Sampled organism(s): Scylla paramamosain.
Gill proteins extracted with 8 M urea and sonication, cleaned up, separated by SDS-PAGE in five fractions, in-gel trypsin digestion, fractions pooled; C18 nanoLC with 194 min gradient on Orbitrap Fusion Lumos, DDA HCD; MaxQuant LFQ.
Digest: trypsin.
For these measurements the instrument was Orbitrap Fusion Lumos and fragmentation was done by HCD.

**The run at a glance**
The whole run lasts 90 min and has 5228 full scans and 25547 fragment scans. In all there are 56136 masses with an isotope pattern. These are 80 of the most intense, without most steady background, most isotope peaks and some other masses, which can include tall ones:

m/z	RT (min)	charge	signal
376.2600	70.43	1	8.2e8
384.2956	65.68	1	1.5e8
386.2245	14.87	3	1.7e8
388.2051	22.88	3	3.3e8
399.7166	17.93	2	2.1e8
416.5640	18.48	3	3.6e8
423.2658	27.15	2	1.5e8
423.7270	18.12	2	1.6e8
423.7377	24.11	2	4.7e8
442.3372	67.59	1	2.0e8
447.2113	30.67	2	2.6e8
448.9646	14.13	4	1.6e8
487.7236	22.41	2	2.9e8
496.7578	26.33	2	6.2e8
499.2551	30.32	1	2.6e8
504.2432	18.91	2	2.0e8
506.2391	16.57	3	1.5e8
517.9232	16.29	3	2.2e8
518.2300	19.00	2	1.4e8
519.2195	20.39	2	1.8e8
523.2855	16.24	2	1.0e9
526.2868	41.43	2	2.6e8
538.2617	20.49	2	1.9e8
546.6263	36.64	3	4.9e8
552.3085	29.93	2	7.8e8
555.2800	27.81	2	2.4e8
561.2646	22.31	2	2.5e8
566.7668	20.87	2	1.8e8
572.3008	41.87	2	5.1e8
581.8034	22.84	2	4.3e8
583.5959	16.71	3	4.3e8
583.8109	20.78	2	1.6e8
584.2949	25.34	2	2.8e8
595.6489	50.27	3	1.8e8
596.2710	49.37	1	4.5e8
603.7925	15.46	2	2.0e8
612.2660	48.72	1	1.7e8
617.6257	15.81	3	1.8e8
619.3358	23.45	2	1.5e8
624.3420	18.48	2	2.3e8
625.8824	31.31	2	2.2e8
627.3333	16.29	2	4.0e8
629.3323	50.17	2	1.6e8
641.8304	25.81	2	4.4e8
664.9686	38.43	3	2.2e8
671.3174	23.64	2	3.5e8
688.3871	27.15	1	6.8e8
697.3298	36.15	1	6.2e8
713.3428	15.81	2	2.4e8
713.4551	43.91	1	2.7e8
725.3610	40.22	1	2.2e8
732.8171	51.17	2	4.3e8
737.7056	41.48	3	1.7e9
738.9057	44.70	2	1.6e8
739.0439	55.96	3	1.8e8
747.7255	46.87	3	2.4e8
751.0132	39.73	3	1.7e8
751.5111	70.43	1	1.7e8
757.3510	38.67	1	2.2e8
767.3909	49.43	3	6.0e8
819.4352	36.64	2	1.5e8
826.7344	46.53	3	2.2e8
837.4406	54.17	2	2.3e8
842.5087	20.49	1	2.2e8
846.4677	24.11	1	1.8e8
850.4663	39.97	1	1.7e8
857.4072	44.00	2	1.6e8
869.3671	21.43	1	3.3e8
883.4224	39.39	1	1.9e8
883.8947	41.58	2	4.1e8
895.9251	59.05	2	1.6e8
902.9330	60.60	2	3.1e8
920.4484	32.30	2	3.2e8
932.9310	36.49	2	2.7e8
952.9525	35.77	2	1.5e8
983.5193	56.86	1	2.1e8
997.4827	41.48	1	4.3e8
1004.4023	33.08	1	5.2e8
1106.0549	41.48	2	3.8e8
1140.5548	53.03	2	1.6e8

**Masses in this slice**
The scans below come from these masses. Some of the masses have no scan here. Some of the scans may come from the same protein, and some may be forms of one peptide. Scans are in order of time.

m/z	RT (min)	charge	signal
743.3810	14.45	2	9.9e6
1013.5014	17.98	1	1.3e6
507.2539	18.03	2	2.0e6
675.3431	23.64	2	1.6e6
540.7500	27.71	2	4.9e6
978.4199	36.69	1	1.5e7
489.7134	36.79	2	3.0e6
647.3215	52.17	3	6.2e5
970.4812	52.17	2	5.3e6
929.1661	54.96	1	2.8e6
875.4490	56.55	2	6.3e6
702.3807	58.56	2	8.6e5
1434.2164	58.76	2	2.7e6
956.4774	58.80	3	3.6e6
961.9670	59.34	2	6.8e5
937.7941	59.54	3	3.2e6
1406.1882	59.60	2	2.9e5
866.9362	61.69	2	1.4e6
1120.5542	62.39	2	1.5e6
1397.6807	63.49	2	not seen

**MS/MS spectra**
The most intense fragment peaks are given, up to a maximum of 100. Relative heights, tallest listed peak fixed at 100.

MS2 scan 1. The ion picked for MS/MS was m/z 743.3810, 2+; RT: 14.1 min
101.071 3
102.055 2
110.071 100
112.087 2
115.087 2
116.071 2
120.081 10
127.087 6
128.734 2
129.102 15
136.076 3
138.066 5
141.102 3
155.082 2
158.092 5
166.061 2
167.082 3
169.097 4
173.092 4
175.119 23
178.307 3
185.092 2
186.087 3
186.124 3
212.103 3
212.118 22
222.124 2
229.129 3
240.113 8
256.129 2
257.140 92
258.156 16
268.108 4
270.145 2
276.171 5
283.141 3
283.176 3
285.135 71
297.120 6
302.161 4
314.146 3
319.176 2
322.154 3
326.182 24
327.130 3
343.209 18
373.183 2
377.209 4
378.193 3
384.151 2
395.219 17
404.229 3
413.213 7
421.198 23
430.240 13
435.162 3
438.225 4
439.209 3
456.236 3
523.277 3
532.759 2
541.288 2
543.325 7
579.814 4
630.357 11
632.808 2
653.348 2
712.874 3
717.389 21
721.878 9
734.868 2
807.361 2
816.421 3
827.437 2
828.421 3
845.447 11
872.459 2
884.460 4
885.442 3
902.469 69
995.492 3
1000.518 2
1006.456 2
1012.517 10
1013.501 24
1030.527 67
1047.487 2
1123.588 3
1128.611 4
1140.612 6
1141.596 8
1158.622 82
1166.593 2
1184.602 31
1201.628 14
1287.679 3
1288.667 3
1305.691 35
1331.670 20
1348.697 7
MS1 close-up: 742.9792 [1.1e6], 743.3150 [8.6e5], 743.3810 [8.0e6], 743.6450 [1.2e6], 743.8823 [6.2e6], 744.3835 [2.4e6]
Putative peptide: (+43.01)-HFKQGQSSLSPAR
Certainty: 45%
Next best: HFK(+43.01)QGQSSLSPAR (confidence 40%); other (confidence 15%)
The fragments leave the site open.
From: Basement membrane-specific heparan sulfate proteoglycan core protein (O3P69_003490, A0AAW0UMJ9)
Ions assigned (first sequence): y1 = 175.12, y3 = 343.21, y4 = 430.24, y5 = 543.33, y6 = 630.36, y7 = 717.39, y8 = 845.45, y9 = 902.47, y10 = 1030.53, y11 = 1158.62, y11++ = 579.81, y12 = 1305.69, y12++ = 653.35, b3 = 456.24, y1-NH3 = 158.09, y2-NH3 = 229.13, y3-NH3 = 326.18, y4-NH3 = 413.21, y8-H2O = 827.44, y8-NH3 = 828.42, y9-H2O = 884.46, y9-NH3 = 885.44, y10-H2O = 1012.52, y10-NH3 = 1013.50, y11-H2O = 1140.61, y11-NH3 = 1141.60, y12-H2O = 1287.68, y12-NH3 = 1288.67, b3-H2O = 438.23, b3-NH3 = 439.21, precursor-NH3++ = 734.87, internal-PA-CO = 141.10, internal-SP-H2O = 167.08, internal-PA = 169.10, internal-SP = 185.09, internal-QG = 186.09, internal-SPA = 256.13, internal-FK = 276.17, internal-QGQ = 314.15, internal-FKQ = 404.23, Imm-Q = 101.07, Imm-H = 110.07, Imm-R-NH3 = 112.09, Imm-F = 120.08

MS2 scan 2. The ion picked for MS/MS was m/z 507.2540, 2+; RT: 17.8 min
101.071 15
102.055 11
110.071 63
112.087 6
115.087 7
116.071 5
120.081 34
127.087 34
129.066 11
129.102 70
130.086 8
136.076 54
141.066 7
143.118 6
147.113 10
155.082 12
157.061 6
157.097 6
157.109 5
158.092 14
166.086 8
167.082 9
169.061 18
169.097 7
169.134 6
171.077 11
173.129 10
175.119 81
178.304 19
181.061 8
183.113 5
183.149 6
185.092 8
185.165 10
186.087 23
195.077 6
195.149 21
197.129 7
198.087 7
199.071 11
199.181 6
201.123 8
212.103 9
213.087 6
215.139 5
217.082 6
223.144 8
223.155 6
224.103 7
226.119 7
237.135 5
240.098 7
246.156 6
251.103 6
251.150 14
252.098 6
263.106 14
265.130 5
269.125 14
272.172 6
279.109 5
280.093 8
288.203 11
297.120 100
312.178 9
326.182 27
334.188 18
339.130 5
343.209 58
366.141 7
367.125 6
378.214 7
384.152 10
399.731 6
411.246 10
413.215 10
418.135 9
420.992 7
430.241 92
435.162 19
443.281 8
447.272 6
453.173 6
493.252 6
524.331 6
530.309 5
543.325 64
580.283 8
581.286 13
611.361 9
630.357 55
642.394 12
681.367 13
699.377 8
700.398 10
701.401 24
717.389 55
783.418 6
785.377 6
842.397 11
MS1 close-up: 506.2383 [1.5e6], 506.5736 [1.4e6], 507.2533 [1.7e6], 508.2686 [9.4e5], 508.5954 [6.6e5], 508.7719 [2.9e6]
Putative peptide: (-17.03)-QGQSSLSPAR
Certainty: 99%
From: Basement membrane-specific heparan sulfate proteoglycan core protein (O3P69_003490, A0AAW0UMJ9)
Ions assigned: y1 = 175.12, y2 = 246.16, y3 = 343.21, y4 = 430.24, y5 = 543.33, y6 = 630.36, y7 = 717.39, b2 = 169.06, b3 = 297.12, b4 = 384.15, y1-H2O = 157.11, y1-NH3 = 158.09, y3-NH3 = 326.18, y4-NH3 = 413.22, y7-H2O = 699.38, b3-H2O = 279.11, b3-NH3 = 280.09, b4-H2O = 366.14, b4-NH3 = 367.13, b5-H2O = 453.17, a2 = 141.07, a3 = 269.13, internal-SP-CO = 157.10, internal-SP-H2O = 167.08, internal-PA = 169.10, internal-SL-CO = 173.13, internal-SL-H2O = 183.11, internal-SP = 185.09, internal-GQ = 186.09, internal-SL = 201.12, Imm-Q = 101.07, Imm-R-NH3 = 112.09

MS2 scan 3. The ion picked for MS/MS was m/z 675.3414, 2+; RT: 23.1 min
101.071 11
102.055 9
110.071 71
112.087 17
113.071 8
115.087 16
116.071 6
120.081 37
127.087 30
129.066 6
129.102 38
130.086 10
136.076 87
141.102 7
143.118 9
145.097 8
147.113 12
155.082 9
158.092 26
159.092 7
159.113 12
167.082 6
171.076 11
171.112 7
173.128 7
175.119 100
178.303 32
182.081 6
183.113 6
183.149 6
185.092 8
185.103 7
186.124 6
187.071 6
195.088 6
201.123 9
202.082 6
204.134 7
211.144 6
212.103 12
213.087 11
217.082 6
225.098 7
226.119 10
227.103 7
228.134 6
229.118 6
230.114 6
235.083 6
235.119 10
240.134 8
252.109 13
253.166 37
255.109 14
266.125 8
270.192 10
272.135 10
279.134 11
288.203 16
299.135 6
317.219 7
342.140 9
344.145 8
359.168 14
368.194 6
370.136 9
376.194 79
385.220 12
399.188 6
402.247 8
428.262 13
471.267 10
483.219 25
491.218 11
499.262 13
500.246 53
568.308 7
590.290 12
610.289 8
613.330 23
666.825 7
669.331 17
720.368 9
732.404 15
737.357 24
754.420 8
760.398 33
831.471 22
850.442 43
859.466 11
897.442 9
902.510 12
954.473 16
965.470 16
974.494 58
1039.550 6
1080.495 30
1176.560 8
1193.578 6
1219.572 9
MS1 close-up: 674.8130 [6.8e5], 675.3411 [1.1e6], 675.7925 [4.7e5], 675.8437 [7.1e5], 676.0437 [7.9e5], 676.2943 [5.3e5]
Putative peptide: IRDDLFVDSNR
Certainty: 99%
From: Basement membrane-specific heparan sulfate proteoglycan core protein (O3P69_003490, A0AAW0UMJ9)
Ions assigned: y1 = 175.12, y3 = 376.19, y4 = 491.22, y5 = 590.29, y6 = 737.36, y7 = 850.44, y8 = 965.47, y9 = 1080.50, b2 = 270.19, b3 = 385.22, b4 = 500.25, b5 = 613.33, b6 = 760.40, b7 = 859.47, b8 = 974.49, y1-NH3 = 158.09, y2-NH3 = 272.14, y3-NH3 = 359.17, y10-NH3 = 1219.57, y10-NH3++ = 610.29, b2-NH3 = 253.17, b3-NH3 = 368.19, b4-NH3 = 483.22, a6 = 732.40, a7 = 831.47, precursor-NH3++ = 666.83, internal-DL-CO = 201.12, internal-SN = 202.08, internal-DL = 229.12, internal-DDL = 344.15, Imm-R-NH3 = 112.09, Imm-F = 120.08

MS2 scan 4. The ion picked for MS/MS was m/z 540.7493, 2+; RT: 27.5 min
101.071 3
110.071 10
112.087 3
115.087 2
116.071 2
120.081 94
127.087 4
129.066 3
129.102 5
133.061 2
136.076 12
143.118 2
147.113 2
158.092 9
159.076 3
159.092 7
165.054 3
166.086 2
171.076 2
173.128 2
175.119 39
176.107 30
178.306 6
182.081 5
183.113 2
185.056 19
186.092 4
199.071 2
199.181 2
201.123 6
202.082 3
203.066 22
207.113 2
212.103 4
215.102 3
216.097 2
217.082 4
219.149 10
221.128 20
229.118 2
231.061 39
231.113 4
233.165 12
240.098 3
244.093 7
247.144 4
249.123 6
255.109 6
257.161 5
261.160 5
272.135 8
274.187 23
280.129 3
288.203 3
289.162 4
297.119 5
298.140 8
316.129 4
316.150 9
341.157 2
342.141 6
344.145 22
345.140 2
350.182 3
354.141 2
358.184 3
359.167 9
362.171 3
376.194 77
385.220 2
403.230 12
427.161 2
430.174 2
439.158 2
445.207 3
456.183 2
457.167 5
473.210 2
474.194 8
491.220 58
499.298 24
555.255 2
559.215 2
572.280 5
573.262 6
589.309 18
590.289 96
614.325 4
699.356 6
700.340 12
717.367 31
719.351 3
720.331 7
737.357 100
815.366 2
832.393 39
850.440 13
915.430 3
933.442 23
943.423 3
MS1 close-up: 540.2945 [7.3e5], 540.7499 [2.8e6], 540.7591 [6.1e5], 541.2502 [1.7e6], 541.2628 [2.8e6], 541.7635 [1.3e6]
Compared with scan 3, this peptide measures about 269.18 Da lighter. Shared peaks include scan 3's y1, y3, y6 and y7. Shifted by that mass: scan 3's b4 to 231.06 (b2 here), b5 to 344.15 (b3 here).
Putative peptide: DDLFVDSNR
Certainty: 99%
From: Basement membrane-specific heparan sulfate proteoglycan core protein (O3P69_003490, A0AAW0UMJ9)
Ions assigned: y1 = 175.12, y2 = 289.16, y3 = 376.19, y6 = 737.36, y7 = 850.44, b2 = 231.06, b3 = 344.15, y1-NH3 = 158.09, y2-NH3 = 272.14, y3-H2O = 358.18, y3-NH3 = 359.17, y4-H2O = 473.21, y4-NH3 = 474.19, y5-NH3 = 573.26, y6-H2O = 719.35, y6-NH3 = 720.33, a2 = 203.07, a3 = 316.15, internal-DL-CO = 201.12, internal-SN = 202.08, internal-VD = 215.10, internal-FV-CO = 219.15, internal-DL = 229.12, internal-LF-CO = 233.17, internal-FV = 247.14, internal-LF = 261.16, internal-FVD = 362.17, Imm-R-NH3 = 112.09, Imm-F = 120.08

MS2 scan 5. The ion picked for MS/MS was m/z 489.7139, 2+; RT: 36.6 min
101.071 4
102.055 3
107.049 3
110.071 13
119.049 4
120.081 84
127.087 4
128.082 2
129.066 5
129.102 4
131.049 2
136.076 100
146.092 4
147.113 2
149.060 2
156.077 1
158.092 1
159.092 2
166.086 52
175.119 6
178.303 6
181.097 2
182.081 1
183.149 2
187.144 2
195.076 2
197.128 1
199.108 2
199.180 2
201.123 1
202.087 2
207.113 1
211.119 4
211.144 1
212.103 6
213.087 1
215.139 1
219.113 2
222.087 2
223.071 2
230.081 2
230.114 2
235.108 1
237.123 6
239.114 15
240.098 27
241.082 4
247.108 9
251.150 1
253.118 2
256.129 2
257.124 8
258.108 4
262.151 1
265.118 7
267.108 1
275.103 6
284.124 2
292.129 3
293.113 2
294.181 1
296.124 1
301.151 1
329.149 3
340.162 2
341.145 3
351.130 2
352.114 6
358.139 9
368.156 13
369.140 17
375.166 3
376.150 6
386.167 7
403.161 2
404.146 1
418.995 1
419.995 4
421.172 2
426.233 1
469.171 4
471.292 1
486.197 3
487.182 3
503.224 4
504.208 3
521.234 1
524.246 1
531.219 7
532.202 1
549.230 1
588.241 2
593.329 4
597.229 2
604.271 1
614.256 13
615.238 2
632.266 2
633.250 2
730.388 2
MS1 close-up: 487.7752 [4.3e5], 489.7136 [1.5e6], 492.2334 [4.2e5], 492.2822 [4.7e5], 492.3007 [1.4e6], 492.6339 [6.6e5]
Putative peptide: QQEYTYF
Certainty: 95%
From: Basement membrane-specific heparan sulfate proteoglycan core protein (O3P69_003490, A0AAW0UMJ9)
Ions assigned: y1 = 166.09, y2 = 329.15, b2 = 257.12, b3 = 386.17, b4 = 549.23, b2-H2O = 239.11, b2-NH3 = 240.10, b3-H2O = 368.16, b3-NH3 = 369.14, b4-H2O = 531.22, b4-NH3 = 532.20, b5-H2O = 632.27, b5-NH3 = 633.25, a1 = 101.07, a4 = 521.23, internal-QE-CO = 230.11, internal-YT-CO = 237.12, internal-YT-H2O = 247.11, internal-QE = 258.11, internal-YT = 265.12, internal-EY-H2O = 275.10, internal-EY = 293.11, internal-QEY-H2O = 403.16, internal-QEY = 421.17, Imm-E = 102.06, Imm-F = 120.08, Imm-Y = 136.08

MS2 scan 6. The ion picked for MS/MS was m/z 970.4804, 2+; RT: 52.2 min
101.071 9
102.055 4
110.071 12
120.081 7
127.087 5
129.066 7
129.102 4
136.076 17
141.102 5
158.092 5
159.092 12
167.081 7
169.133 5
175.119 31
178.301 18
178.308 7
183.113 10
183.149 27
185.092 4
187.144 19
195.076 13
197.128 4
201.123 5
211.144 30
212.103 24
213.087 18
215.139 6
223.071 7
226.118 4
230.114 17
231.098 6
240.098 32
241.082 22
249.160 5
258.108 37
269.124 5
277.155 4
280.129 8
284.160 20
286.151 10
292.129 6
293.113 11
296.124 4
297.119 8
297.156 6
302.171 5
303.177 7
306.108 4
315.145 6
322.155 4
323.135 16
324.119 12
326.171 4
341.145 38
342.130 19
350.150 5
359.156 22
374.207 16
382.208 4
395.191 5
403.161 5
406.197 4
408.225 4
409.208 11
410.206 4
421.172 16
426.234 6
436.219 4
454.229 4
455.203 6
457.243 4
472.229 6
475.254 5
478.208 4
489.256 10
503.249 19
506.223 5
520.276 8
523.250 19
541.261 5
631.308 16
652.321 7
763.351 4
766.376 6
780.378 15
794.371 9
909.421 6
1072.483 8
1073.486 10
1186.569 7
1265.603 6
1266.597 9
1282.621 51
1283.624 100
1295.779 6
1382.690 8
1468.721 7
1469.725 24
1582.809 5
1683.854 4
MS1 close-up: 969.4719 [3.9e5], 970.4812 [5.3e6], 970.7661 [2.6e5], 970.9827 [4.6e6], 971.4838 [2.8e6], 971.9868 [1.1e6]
Putative peptide: QETISVPLYEQYWQR
Certainty: 99%
From: Basement membrane-specific heparan sulfate proteoglycan core protein (O3P69_003490, A0AAW0UMJ9)
Ions assigned: y1 = 175.12, y2 = 303.18, y3 = 489.26, y4 = 652.32, y5 = 780.38, y6 = 909.42, y7 = 1072.48, y9 = 1282.62, y11 = 1468.72, b2 = 258.11, b3 = 359.16, y1-NH3 = 158.09, y2-NH3 = 286.15, y3-NH3 = 472.23, y5-NH3 = 763.35, y9-NH3 = 1265.60, b2-H2O = 240.10, b2-NH3 = 241.08, b3-H2O = 341.15, b3-NH3 = 342.13, b4-H2O = 454.23, b5-H2O = 541.26, a1 = 101.07, a2 = 230.11, internal-SVP = 284.16, internal-TIS = 302.17, internal-PLY = 374.21, internal-YEQ-H2O = 403.16, internal-LYE = 406.20, internal-YEQ = 421.17, internal-QYW = 478.21, internal-PLYE = 503.25, internal-PLYEQ = 631.31, internal-PLYEQY = 794.37, Imm-E = 102.06, Imm-Y = 136.08, Imm-W = 159.09, y7 M+1 = 1073.49

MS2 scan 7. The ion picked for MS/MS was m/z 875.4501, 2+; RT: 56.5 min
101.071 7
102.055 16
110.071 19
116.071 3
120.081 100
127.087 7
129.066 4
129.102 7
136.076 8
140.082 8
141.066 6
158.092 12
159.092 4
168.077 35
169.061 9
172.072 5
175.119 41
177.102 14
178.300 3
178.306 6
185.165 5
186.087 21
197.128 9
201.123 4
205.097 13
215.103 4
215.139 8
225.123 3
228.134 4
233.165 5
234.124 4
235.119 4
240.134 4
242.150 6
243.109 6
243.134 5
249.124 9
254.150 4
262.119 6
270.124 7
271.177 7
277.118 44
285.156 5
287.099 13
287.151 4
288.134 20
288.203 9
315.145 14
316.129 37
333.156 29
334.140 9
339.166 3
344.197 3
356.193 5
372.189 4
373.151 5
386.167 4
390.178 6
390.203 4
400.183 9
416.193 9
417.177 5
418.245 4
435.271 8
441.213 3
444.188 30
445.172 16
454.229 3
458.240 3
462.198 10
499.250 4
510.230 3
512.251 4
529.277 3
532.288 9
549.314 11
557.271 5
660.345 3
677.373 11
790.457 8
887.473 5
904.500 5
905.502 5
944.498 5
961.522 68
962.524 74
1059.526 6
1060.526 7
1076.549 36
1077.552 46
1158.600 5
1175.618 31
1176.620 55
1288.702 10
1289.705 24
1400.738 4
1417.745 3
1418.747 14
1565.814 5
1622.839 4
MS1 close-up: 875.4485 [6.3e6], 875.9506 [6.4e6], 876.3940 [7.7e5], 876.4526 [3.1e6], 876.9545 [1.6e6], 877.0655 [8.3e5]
Putative peptide: QGFEIVDGNLQNFIR
Certainty: 99%
From: Basement membrane-specific heparan sulfate proteoglycan core protein (O3P69_003490, A0AAW0UMJ9)
Ions assigned: y1 = 175.12, y2 = 288.20, y3 = 435.27, y4 = 549.31, y5 = 677.37, y6 = 790.46, y7 = 904.50, y8 = 961.52, y9 = 1076.55, y10 = 1175.62, y11 = 1288.70, y12 = 1417.75, b2 = 186.09, b3 = 333.16, b4 = 462.20, y2-NH3 = 271.18, y3-NH3 = 418.25, y4-NH3 = 532.29, y5-NH3 = 660.35, y7-NH3 = 887.47, y8-NH3 = 944.50, y9-NH3 = 1059.53, y10-NH3 = 1158.60, b2-H2O = 168.08, b2-NH3 = 169.06, b3-H2O = 315.15, b3-NH3 = 316.13, b4-H2O = 444.19, b4-NH3 = 445.17, b5-H2O = 557.27, a1 = 101.07, a2 = 158.09, internal-GN = 172.07, internal-GF-CO = 177.10, internal-GF = 205.10, internal-VD = 215.10, internal-EI-CO = 215.14, internal-EI-H2O = 225.12, internal-NL = 228.13, internal-NF-CO = 234.12, internal-LQ = 242.15, internal-QN = 243.11, internal-EI = 243.13, internal-FE-CO = 249.12, internal-NF = 262.12, internal-FE = 277.12, internal-GNL = 285.16, internal-DGN = 287.10, internal-GFE = 334.14, internal-NLQ = 356.19, internal-FEI-H2O = 372.19, internal-VDGN = 386.17, internal-QNF = 390.18, internal-FEI = 390.20, internal-DGNL = 400.18, Imm-E = 102.06, Imm-F = 120.08, y7 M+1 = 905.50, y8 M+1 = 962.52, y9-NH3 M+1 = 1060.53, y9 M+1 = 1077.55

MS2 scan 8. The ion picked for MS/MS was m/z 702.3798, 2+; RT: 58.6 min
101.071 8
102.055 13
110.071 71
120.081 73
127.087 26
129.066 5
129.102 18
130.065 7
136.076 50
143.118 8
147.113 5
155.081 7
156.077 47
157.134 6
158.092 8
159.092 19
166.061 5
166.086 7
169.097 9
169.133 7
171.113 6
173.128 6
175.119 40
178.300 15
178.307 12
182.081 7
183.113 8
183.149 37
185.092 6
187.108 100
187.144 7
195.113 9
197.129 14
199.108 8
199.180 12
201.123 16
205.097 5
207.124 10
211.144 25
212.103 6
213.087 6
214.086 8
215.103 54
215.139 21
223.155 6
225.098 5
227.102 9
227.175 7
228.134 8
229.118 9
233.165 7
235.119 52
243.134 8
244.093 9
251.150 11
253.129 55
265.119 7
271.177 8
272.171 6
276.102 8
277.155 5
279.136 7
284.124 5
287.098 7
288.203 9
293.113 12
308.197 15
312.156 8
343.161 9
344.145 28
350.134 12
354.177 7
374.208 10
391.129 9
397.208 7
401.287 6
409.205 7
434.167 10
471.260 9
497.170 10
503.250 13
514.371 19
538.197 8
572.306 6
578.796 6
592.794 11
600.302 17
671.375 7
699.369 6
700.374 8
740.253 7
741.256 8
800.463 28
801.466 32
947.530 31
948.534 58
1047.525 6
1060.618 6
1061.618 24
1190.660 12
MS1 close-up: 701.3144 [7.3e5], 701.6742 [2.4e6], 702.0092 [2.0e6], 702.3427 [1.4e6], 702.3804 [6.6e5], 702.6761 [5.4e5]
Putative peptide: DVEIFGNDILLR
Certainty: 99%
From: Basement membrane-specific heparan sulfate proteoglycan core protein (O3P69_003490, A0AAW0UMJ9)
Ions assigned: y1 = 175.12, y2 = 288.20, y3 = 401.29, y4 = 514.37, y7 = 800.46, y8 = 947.53, y9 = 1060.62, b2 = 215.10, b3 = 344.15, y1-NH3 = 158.09, y2-NH3 = 271.18, a2 = 187.11, internal-GND = 287.10, internal-NDI = 343.16, internal-FGND = 434.17, Imm-E = 102.06, Imm-F = 120.08

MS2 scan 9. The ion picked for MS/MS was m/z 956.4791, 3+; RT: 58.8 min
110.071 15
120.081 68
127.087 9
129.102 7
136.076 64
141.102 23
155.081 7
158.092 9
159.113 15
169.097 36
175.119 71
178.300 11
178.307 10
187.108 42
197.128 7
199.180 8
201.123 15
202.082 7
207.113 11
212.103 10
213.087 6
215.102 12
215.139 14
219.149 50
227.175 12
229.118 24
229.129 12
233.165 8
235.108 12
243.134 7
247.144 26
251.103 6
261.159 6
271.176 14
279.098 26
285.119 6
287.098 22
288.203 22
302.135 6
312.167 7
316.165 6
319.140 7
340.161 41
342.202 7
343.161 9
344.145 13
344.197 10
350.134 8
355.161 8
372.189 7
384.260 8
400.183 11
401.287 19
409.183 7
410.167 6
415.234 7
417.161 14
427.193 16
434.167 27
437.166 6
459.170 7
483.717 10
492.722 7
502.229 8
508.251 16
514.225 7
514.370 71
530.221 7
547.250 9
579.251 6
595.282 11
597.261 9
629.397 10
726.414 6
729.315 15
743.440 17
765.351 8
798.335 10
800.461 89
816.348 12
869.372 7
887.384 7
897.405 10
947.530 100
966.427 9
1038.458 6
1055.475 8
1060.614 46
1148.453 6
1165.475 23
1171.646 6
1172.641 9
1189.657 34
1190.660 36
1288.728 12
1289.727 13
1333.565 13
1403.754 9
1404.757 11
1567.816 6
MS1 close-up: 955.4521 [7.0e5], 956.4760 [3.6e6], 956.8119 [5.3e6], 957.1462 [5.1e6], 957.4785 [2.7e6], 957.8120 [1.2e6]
Compared with scan 8, the neutral mass is about 1463.67 Da heavier. Recurring here: that scan's y1, y2, y3, y4, y7, y8 and y9.
Putative peptide: FVPAPGGQSSTNSAYDVEIFGNDILLR
Certainty: 99%
From: Basement membrane-specific heparan sulfate proteoglycan core protein (O3P69_003490, A0AAW0UMJ9)
Ions assigned: y1 = 175.12, y2 = 288.20, y3 = 401.29, y4 = 514.37, y5 = 629.40, y6 = 743.44, y7 = 800.46, y8 = 947.53, y9 = 1060.61, y10 = 1189.66, y11 = 1288.73, y12 = 1403.75, b2 = 247.14, b3 = 344.20, b4 = 415.23, y1-NH3 = 158.09, y2-NH3 = 271.18, y3-NH3 = 384.26, y6-NH3 = 726.41, y10-H2O = 1171.65, y10-NH3 = 1172.64, a2 = 219.15, internal-PG-CO = 127.09, internal-PA-CO = 141.10, internal-PG = 155.08, internal-PA = 169.10, internal-DV-CO = 187.11, internal-VP = 197.13, internal-IL-CO = 199.18, internal-VE-CO = 201.12, internal-NS = 202.08, internal-AY-CO = 207.11, internal-PGG = 212.10, internal-DV = 215.10, internal-EI-CO = 215.14, internal-IL = 227.18, internal-VE = 229.12, internal-IF-CO = 233.17, internal-AY = 235.11, internal-EI = 243.13, internal-YD-CO = 251.10, internal-IF = 261.16, internal-YD = 279.10, internal-GND = 287.10, internal-FGN = 319.14, internal-PGGQ = 340.16, internal-VEI = 342.20, internal-NDI = 343.16, internal-DVE = 344.15, internal-AYD = 350.13, internal-GNDI = 400.18, internal-PGGQS = 427.19, internal-FGND = 434.17, internal-SAYD = 437.17, internal-PAPGGQ = 508.25, internal-PGGQSS = 514.23, Imm-F = 120.08, Imm-Y = 136.08, y10 M+1 = 1190.66, y11 M+1 = 1289.73, y12 M+1 = 1404.76

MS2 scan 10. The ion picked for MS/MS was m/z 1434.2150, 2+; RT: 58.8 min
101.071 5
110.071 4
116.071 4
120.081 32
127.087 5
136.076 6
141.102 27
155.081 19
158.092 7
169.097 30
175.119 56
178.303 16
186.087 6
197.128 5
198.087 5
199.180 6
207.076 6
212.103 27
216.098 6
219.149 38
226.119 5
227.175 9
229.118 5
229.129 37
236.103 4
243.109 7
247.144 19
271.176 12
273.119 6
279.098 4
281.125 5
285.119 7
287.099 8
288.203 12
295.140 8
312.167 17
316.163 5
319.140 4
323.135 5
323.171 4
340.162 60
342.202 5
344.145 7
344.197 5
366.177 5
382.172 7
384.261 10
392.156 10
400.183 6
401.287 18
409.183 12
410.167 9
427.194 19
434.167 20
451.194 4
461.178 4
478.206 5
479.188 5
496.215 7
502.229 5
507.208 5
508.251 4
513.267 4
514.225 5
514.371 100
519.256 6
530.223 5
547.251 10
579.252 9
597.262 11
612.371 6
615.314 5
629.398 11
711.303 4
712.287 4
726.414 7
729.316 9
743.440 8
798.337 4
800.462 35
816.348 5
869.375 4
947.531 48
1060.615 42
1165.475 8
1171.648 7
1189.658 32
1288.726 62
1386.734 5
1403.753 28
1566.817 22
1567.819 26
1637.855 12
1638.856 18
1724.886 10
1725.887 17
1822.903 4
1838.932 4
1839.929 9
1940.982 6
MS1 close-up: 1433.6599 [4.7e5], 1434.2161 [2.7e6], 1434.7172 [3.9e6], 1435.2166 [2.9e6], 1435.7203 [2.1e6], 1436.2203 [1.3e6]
Same neutral mass as scan 9, at another charge and at about the same time. The peaks in common include scan 9's y5, y6, y7, y8, y9, y10, y11 and y12.
Putative peptide: FVPAPGGQSSTNSAYDVEIFGNDILLR
Certainty: 99%
From: Basement membrane-specific heparan sulfate proteoglycan core protein (O3P69_003490, A0AAW0UMJ9)
Ions assigned: y1 = 175.12, y2 = 288.20, y3 = 401.29, y4 = 514.37, y5 = 629.40, y6 = 743.44, y7 = 800.46, y8 = 947.53, y9 = 1060.62, y10 = 1189.66, y11 = 1288.73, y12 = 1403.75, y13 = 1566.82, y14 = 1637.86, y15 = 1724.89, y16 = 1838.93, b2 = 247.14, b3 = 344.20, y1-NH3 = 158.09, y2-NH3 = 271.18, y3-NH3 = 384.26, y5-NH3 = 612.37, y6-NH3 = 726.41, y10-H2O = 1171.65, y12-NH3 = 1386.73, a2 = 219.15, internal-PG-CO = 127.09, internal-PA-CO = 141.10, internal-PG = 155.08, internal-PA = 169.10, internal-GQ = 186.09, internal-VP = 197.13, internal-QS-H2O = 198.09, internal-IL-CO = 199.18, internal-PGG = 212.10, internal-QS = 216.10, internal-APG = 226.12, internal-IL = 227.18, internal-VE = 229.12, internal-GGQ = 243.11, internal-GQS = 273.12, internal-YD = 279.10, internal-GND = 287.10, internal-FGN = 319.14, internal-PAPG = 323.17, internal-PGGQ = 340.16, internal-VEI = 342.20, internal-DVE = 344.15, internal-GNDI = 400.18, internal-PGGQS = 427.19, internal-FGND = 434.17, internal-YDVE = 507.21, internal-PAPGGQ = 508.25, internal-PGGQSS = 514.23, Imm-Q = 101.07, Imm-F = 120.08, Imm-Y = 136.08, y13 M+1 = 1567.82, y14 M+1 = 1638.86, y15 M+1 = 1725.89, y16 M+1 = 1839.93

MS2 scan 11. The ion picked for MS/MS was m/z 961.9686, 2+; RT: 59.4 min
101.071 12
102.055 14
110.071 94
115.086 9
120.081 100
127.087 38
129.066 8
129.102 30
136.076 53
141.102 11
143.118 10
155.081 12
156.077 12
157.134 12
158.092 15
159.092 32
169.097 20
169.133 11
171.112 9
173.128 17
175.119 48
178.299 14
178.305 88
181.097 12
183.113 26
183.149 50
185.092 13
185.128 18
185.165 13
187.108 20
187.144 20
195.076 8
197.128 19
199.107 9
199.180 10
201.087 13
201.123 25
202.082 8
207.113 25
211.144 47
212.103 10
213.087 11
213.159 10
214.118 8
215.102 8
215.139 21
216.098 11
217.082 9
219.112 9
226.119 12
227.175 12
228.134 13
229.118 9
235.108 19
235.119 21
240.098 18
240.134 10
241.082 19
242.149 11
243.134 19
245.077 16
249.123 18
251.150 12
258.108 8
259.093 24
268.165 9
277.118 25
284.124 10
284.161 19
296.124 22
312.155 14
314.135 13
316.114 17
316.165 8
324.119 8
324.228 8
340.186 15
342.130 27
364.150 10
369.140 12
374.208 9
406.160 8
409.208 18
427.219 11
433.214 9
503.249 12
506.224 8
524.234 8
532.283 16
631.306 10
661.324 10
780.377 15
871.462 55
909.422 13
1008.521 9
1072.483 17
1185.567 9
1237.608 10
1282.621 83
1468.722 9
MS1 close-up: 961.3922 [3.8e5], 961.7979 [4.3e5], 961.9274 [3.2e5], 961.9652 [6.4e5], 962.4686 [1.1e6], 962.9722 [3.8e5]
Against scan 6, the neutral mass is about 17.02 Da lighter. Shared peaks include scan 6's y1, y5, y6, y7, y9 and y11. Shifted by that mass: scan 6's b2 to 241.08, b3 to 342.13.
Putative peptide: (-17.03)-QETISVPLYEQYWQR
Certainty: 99%
From: Basement membrane-specific heparan sulfate proteoglycan core protein (O3P69_003490, A0AAW0UMJ9)
Ions assigned: y1 = 175.12, y5 = 780.38, y6 = 909.42, y7 = 1072.48, y8 = 1185.57, y9 = 1282.62, y11 = 1468.72, b2 = 241.08, b3 = 342.13, y1-NH3 = 158.09, b3-H2O = 324.12, b5-H2O = 524.23, a2 = 213.09, a3 = 314.14, internal-SVP = 284.16, internal-PLY = 374.21, internal-PLYE = 503.25, internal-PLYEQ = 631.31, Imm-Q = 101.07, Imm-E = 102.06, Imm-Y = 136.08, Imm-W = 159.09

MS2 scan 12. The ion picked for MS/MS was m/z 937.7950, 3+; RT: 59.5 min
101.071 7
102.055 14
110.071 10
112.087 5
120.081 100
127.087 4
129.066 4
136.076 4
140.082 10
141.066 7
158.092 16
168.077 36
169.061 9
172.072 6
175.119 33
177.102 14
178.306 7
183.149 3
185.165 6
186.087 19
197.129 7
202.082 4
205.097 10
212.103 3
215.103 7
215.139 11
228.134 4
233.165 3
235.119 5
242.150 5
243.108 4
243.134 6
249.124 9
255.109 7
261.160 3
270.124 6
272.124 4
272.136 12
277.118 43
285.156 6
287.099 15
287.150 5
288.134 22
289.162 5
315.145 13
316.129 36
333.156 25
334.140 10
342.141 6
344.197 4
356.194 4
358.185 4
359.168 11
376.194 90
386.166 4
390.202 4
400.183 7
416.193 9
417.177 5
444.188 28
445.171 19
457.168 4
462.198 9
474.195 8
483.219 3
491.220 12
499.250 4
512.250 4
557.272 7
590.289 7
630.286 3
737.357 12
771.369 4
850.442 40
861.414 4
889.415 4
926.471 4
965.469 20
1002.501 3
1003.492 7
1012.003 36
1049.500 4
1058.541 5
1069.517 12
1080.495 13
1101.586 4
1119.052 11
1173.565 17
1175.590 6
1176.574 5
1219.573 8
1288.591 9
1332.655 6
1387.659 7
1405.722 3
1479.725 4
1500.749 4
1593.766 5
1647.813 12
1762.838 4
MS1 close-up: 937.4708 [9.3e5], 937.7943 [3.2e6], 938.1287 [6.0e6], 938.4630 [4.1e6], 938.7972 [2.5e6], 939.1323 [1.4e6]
Relative to scan 7, this peptide measures about 1061.48 Da heavier. The peaks in common include scan 7's b2, b3, b4 and y1.
Putative peptide: QGFEIVDGNLQNFIRDDLFVDSNR
Certainty: 99%
From: Basement membrane-specific heparan sulfate proteoglycan core protein (O3P69_003490, A0AAW0UMJ9)
Ions assigned: y1 = 175.12, y2 = 289.16, y3 = 376.19, y4 = 491.22, y5 = 590.29, y6 = 737.36, y7 = 850.44, y8 = 965.47, y9 = 1080.50, y15++ = 926.47, y17++ = 1012.00, y18++ = 1069.52, y19++ = 1119.05, y20++ = 1175.59, b2 = 186.09, b3 = 333.16, b4 = 462.20, y2-NH3 = 272.14, y3-H2O = 358.19, y3-NH3 = 359.17, y4-NH3 = 474.20, y10-NH3 = 1219.57, y11-NH3 = 1332.66, y12-NH3 = 1479.73, y13-NH3 = 1593.77, y14-NH3++ = 861.41, y17-NH3++ = 1003.49, b2-H2O = 168.08, b2-NH3 = 169.06, b3-H2O = 315.15, b3-NH3 = 316.13, b4-H2O = 444.19, b4-NH3 = 445.17, b5-H2O = 557.27, b7-H2O = 771.37, a1 = 101.07, a2 = 158.09, internal-GN = 172.07, internal-GF-CO = 177.10, internal-SN = 202.08, internal-GF = 205.10, internal-VD = 215.10, internal-EI-CO = 215.14, internal-NL = 228.13, internal-FI-CO = 233.17, internal-LQ = 242.15, internal-QN = 243.11, internal-EI = 243.13, internal-FE-CO = 249.12, internal-FI = 261.16, internal-VDG = 272.12, internal-FE = 277.12, internal-GNL = 285.16, internal-DGN = 287.10, internal-GFE = 334.14, internal-NLQ = 356.19, internal-VDGN = 386.17, internal-FEI = 390.20, internal-DGNL = 400.18, Imm-E = 102.06, Imm-R-NH3 = 112.09, Imm-F = 120.08

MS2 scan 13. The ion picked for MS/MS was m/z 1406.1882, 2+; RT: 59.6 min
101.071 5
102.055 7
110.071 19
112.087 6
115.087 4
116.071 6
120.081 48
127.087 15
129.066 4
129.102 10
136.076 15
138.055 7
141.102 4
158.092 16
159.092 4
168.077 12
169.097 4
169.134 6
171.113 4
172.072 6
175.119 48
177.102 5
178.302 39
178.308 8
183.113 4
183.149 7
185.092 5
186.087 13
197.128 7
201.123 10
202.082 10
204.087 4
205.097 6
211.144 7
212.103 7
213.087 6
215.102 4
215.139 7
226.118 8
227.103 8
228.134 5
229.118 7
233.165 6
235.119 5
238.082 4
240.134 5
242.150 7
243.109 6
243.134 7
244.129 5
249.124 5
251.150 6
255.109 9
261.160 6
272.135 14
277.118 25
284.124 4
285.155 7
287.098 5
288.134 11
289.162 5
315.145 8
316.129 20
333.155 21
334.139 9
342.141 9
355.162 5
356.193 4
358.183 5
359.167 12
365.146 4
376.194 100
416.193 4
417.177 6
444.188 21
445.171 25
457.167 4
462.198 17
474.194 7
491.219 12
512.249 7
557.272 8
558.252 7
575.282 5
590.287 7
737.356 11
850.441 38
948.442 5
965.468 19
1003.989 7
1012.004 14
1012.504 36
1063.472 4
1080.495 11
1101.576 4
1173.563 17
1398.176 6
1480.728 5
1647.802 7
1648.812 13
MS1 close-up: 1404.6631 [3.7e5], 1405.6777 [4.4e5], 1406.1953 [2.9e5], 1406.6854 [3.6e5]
The same neutral mass as scan 12, in a different charge state and at about the same time. Recurring here: that scan's y3, y4, y5, y6, y7, y8, y9 and y17++.
Putative peptide: QGFEIVDGNLQNFIRDDLFVDSNR
Certainty: 99%
From: Basement membrane-specific heparan sulfate proteoglycan core protein (O3P69_003490, A0AAW0UMJ9)
Ions assigned: y1 = 175.12, y2 = 289.16, y3 = 376.19, y4 = 491.22, y5 = 590.29, y6 = 737.36, y7 = 850.44, y8 = 965.47, y9 = 1080.50, y17++ = 1012.00, b2 = 186.09, b3 = 333.16, b4 = 462.20, b5 = 575.28, y2-NH3 = 272.14, y3-H2O = 358.18, y3-NH3 = 359.17, y4-NH3 = 474.19, y8-NH3 = 948.44, y9-NH3 = 1063.47, b2-H2O = 168.08, b3-H2O = 315.15, b3-NH3 = 316.13, b4-H2O = 444.19, b4-NH3 = 445.17, b5-H2O = 557.27, b5-NH3 = 558.25, a1 = 101.07, a2 = 158.09, internal-GN = 172.07, internal-GF-CO = 177.10, internal-DL-CO = 201.12, internal-SN = 202.08, internal-GF = 205.10, internal-VD = 215.10, internal-EI-CO = 215.14, internal-NL = 228.13, internal-DL = 229.12, internal-FI-CO = 233.17, internal-LQ = 242.15, internal-QN = 243.11, internal-EI = 243.13, internal-FE-CO = 249.12, internal-FI = 261.16, internal-FE = 277.12, internal-GNL = 285.16, internal-DGN = 287.10, internal-GFE = 334.14, internal-NLQ = 356.19, Imm-E = 102.06, Imm-R-NH3 = 112.09, Imm-F = 120.08

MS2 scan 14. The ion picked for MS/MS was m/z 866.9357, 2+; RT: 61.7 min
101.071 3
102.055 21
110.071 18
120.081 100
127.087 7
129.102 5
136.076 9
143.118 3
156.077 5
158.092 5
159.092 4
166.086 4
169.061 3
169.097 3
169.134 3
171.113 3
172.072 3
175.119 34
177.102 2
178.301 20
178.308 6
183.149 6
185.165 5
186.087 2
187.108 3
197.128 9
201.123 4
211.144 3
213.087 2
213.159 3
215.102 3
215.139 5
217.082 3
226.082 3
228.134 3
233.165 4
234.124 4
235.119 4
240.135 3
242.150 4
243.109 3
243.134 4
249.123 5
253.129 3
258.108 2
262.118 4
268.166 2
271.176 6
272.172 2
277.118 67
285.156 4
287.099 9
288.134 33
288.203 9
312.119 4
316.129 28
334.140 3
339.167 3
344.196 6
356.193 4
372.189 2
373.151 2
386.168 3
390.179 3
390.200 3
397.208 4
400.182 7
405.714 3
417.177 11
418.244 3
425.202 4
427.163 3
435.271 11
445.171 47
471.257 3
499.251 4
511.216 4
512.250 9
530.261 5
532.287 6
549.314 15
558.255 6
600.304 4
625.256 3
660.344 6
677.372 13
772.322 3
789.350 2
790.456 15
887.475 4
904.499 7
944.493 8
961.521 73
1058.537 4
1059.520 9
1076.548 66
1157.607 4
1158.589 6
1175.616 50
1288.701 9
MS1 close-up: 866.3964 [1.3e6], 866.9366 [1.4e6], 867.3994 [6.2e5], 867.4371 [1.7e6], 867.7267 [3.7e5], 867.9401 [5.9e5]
Relative to scan 7, the neutral mass is about 17.03 Da lighter. Recurring here: that scan's y4, y5, y6, y7, y8, y9, y10 and y11. Moved by the same mass: that scan's b2 to 169.06, b3 to 316.13, b4 to 445.17.
Putative peptide: (-17.03)-QGFEIVDGNLQNFIR
Certainty: 99%
From: Basement membrane-specific heparan sulfate proteoglycan core protein (O3P69_003490, A0AAW0UMJ9)
Ions assigned: y1 = 175.12, y2 = 288.20, y3 = 435.27, y4 = 549.31, y5 = 677.37, y6 = 790.46, y7 = 904.50, y8 = 961.52, y9 = 1076.55, y10 = 1175.62, y11 = 1288.70, b2 = 169.06, b3 = 316.13, b4 = 445.17, b5 = 558.26, y1-NH3 = 158.09, y2-NH3 = 271.18, y3-NH3 = 418.24, y4-NH3 = 532.29, y5-NH3 = 660.34, y7-NH3 = 887.48, y8-NH3 = 944.49, y9-H2O = 1058.54, y9-NH3 = 1059.52, y9-NH3++ = 530.26, y10-H2O = 1157.61, y10-NH3 = 1158.59, b4-H2O = 427.16, a3 = 288.13, a4 = 417.18, internal-GN = 172.07, internal-IV-CO = 185.17, internal-VD-CO = 187.11, internal-IV = 213.16, internal-VD = 215.10, internal-EI-CO = 215.14, internal-NL = 228.13, internal-NF-CO = 234.12, internal-LQ = 242.15, internal-QN = 243.11, internal-EI = 243.13, internal-FE-CO = 249.12, internal-NF = 262.12, internal-FE = 277.12, internal-GNL = 285.16, internal-DGN = 287.10, internal-GFE = 334.14, internal-NLQ = 356.19, internal-FEI-H2O = 372.19, internal-VDGN = 386.17, internal-QNF = 390.18, internal-FEI = 390.20, internal-DGNL = 400.18, Imm-Q = 101.07, Imm-E = 102.06, Imm-F = 120.08

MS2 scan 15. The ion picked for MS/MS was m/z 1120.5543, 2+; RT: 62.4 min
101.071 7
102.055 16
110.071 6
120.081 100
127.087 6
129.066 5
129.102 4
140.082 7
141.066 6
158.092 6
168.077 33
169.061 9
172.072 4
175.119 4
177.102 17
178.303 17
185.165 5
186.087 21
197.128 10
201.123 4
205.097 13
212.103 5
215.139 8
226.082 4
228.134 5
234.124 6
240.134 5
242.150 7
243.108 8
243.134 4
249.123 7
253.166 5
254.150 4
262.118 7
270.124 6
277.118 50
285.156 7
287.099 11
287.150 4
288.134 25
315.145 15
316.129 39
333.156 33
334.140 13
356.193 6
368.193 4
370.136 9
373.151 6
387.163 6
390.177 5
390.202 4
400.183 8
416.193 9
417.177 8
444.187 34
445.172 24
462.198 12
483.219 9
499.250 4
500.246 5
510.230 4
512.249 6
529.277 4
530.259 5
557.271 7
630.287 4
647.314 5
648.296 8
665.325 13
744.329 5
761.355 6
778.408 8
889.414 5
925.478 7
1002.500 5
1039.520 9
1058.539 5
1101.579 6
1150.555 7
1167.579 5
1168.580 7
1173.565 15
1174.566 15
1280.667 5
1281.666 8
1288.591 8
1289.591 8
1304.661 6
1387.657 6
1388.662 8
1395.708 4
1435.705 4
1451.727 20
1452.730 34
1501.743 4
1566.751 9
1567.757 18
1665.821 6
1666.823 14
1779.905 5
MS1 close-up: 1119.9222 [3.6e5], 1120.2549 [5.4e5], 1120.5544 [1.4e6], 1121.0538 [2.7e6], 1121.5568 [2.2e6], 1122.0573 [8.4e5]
Relative to scan 7, the neutral mass is about 490.21 Da heavier. Recurring here: that scan's b2, b3 and b4. Shifted by that mass: scan 7's y1 to 665.33 (y5 here), y2 to 778.41 (y6 here), y3 to 925.48 (y7 here), y4 to 1039.52 (y8 here), y5 to 1167.58 (y9 here).
Putative peptide: QGFEIVDGNLQNFIRDDLF
Certainty: 99%
From: Basement membrane-specific heparan sulfate proteoglycan core protein (O3P69_003490, A0AAW0UMJ9)
Ions assigned: y5 = 665.33, y6 = 778.41, y7 = 925.48, y8 = 1039.52, y9 = 1167.58, y10 = 1280.67, y12 = 1451.73, y13 = 1566.75, y14 = 1665.82, b2 = 186.09, b3 = 333.16, b4 = 462.20, y5-H2O = 647.31, y5-NH3 = 648.30, y9-NH3 = 1150.56, b2-H2O = 168.08, b2-NH3 = 169.06, b3-H2O = 315.15, b3-NH3 = 316.13, b4-H2O = 444.19, b4-NH3 = 445.17, b5-H2O = 557.27, a1 = 101.07, a2 = 158.09, internal-GN = 172.07, internal-GF-CO = 177.10, internal-GF = 205.10, internal-EI-CO = 215.14, internal-NL = 228.13, internal-NF-CO = 234.12, internal-LQ = 242.15, internal-QN = 243.11, internal-EI = 243.13, internal-FE-CO = 249.12, internal-NF = 262.12, internal-FE = 277.12, internal-GNL = 285.16, internal-DGN = 287.10, internal-GFE = 334.14, internal-NLQ = 356.19, internal-RDD = 387.16, internal-QNF = 390.18, internal-FEI = 390.20, internal-DGNL = 400.18, internal-IRDD = 500.25, Imm-E = 102.06, Imm-F = 120.08, y9 M+1 = 1168.58, y12 M+1 = 1452.73

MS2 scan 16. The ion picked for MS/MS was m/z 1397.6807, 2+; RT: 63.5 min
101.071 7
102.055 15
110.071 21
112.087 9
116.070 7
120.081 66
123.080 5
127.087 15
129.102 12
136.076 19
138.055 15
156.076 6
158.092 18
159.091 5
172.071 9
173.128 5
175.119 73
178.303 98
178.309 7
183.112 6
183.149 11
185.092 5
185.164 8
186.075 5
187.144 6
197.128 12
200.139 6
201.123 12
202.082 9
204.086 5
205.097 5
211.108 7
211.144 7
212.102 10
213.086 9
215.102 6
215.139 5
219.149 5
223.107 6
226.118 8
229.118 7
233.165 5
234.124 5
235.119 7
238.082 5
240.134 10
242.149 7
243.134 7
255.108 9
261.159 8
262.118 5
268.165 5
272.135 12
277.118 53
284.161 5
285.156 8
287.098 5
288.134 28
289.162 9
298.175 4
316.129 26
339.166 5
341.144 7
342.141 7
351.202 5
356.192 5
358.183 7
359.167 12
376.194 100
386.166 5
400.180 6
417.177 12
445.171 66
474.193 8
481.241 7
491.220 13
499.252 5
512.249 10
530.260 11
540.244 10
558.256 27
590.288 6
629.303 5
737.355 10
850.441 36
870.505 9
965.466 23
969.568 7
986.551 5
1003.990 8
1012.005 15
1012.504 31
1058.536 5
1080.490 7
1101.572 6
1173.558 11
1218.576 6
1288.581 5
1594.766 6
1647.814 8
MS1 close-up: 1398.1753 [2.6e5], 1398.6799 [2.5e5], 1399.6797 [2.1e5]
Compared with scan 13, this peptide measures about 17.02 Da lighter. The peaks in common include scan 13's y3, y4, y5, y6, y7, y8, y9 and y17++. Moved by the same mass: that scan's b4 to 445.17, b5 to 558.26.
Putative peptide: (-17.03)-QGFEIVDGNLQNFIRDDLFVDSNR
Certainty: 99%
From: Basement membrane-specific heparan sulfate proteoglycan core protein (O3P69_003490, A0AAW0UMJ9)
Ions assigned: y1 = 175.12, y2 = 289.16, y3 = 376.19, y4 = 491.22, y5 = 590.29, y6 = 737.36, y7 = 850.44, y8 = 965.47, y9 = 1080.49, y17++ = 1012.01, b3 = 316.13, b4 = 445.17, b5 = 558.26, y1-NH3 = 158.09, y2-NH3 = 272.14, y3-H2O = 358.18, y3-NH3 = 359.17, y4-NH3 = 474.19, y10-H2O = 1218.58, b5-H2O = 540.24, a3 = 288.13, a4 = 417.18, a5 = 530.26, internal-GN = 172.07, internal-DL-CO = 201.12, internal-SN = 202.08, internal-GF = 205.10, internal-VD = 215.10, internal-EI-CO = 215.14, internal-DL = 229.12, internal-FI-CO = 233.17, internal-NF-CO = 234.12, internal-LQ = 242.15, internal-EI = 243.13, internal-FI = 261.16, internal-NF = 262.12, internal-FE = 277.12, internal-GNL = 285.16, internal-DGN = 287.10, internal-NLQ = 356.19, internal-VDGN = 386.17, internal-DGNL = 400.18, Imm-Q = 101.07, Imm-E = 102.06, Imm-R-NH3 = 112.09, Imm-F = 120.08, y17++ M+1 = 1012.50

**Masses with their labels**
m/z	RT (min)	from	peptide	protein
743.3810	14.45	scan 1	(+43.01)-HFKQGQSSLSPAR (site uncertain)	Basement membrane-specific heparan sulfate proteoglycan core protein (A0AAW0UMJ9)
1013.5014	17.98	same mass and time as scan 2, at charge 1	(-17.03)-QGQSSLSPAR	Basement membrane-specific heparan sulfate proteoglycan core protein (A0AAW0UMJ9)
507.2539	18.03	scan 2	(-17.03)-QGQSSLSPAR	Basement membrane-specific heparan sulfate proteoglycan core protein (A0AAW0UMJ9)
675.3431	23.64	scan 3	IRDDLFVDSNR	Basement membrane-specific heparan sulfate proteoglycan core protein (A0AAW0UMJ9)
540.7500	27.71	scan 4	DDLFVDSNR	Basement membrane-specific heparan sulfate proteoglycan core protein (A0AAW0UMJ9)
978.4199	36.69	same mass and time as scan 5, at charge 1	QQEYTYF	Basement membrane-specific heparan sulfate proteoglycan core protein (A0AAW0UMJ9)
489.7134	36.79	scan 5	QQEYTYF	Basement membrane-specific heparan sulfate proteoglycan core protein (A0AAW0UMJ9)
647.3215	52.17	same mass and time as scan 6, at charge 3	QETISVPLYEQYWQR	Basement membrane-specific heparan sulfate proteoglycan core protein (A0AAW0UMJ9)
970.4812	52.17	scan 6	QETISVPLYEQYWQR	Basement membrane-specific heparan sulfate proteoglycan core protein (A0AAW0UMJ9)
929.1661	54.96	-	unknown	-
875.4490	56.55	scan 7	QGFEIVDGNLQNFIR	Basement membrane-specific heparan sulfate proteoglycan core protein (A0AAW0UMJ9)
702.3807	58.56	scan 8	DVEIFGNDILLR	Basement membrane-specific heparan sulfate proteoglycan core protein (A0AAW0UMJ9)
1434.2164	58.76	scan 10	FVPAPGGQSSTNSAYDVEIFGNDILLR	Basement membrane-specific heparan sulfate proteoglycan core protein (A0AAW0UMJ9)
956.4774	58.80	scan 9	FVPAPGGQSSTNSAYDVEIFGNDILLR	Basement membrane-specific heparan sulfate proteoglycan core protein (A0AAW0UMJ9)
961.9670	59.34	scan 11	(-17.03)-QETISVPLYEQYWQR	Basement membrane-specific heparan sulfate proteoglycan core protein (A0AAW0UMJ9)
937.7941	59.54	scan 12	QGFEIVDGNLQNFIRDDLFVDSNR	Basement membrane-specific heparan sulfate proteoglycan core protein (A0AAW0UMJ9)
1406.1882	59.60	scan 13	QGFEIVDGNLQNFIRDDLFVDSNR	Basement membrane-specific heparan sulfate proteoglycan core protein (A0AAW0UMJ9)
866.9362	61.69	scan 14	(-17.03)-QGFEIVDGNLQNFIR	Basement membrane-specific heparan sulfate proteoglycan core protein (A0AAW0UMJ9)
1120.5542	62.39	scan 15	QGFEIVDGNLQNFIRDDLF	Basement membrane-specific heparan sulfate proteoglycan core protein (A0AAW0UMJ9)
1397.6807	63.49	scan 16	(-17.03)-QGFEIVDGNLQNFIRDDLFVDSNR	Basement membrane-specific heparan sulfate proteoglycan core protein (A0AAW0UMJ9)

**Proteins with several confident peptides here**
- Scans 1, 2, 3, 4, 5, 6, 7, 8, 9, 10, 11, 12, 13, 14, 15 and 16: 11 peptides of Basement membrane-specific heparan sulfate proteoglycan core protein (O3P69_003490, A0AAW0UMJ9). These scans cover residues 413-419, 424-447 and 489-543 of its 2735 residues.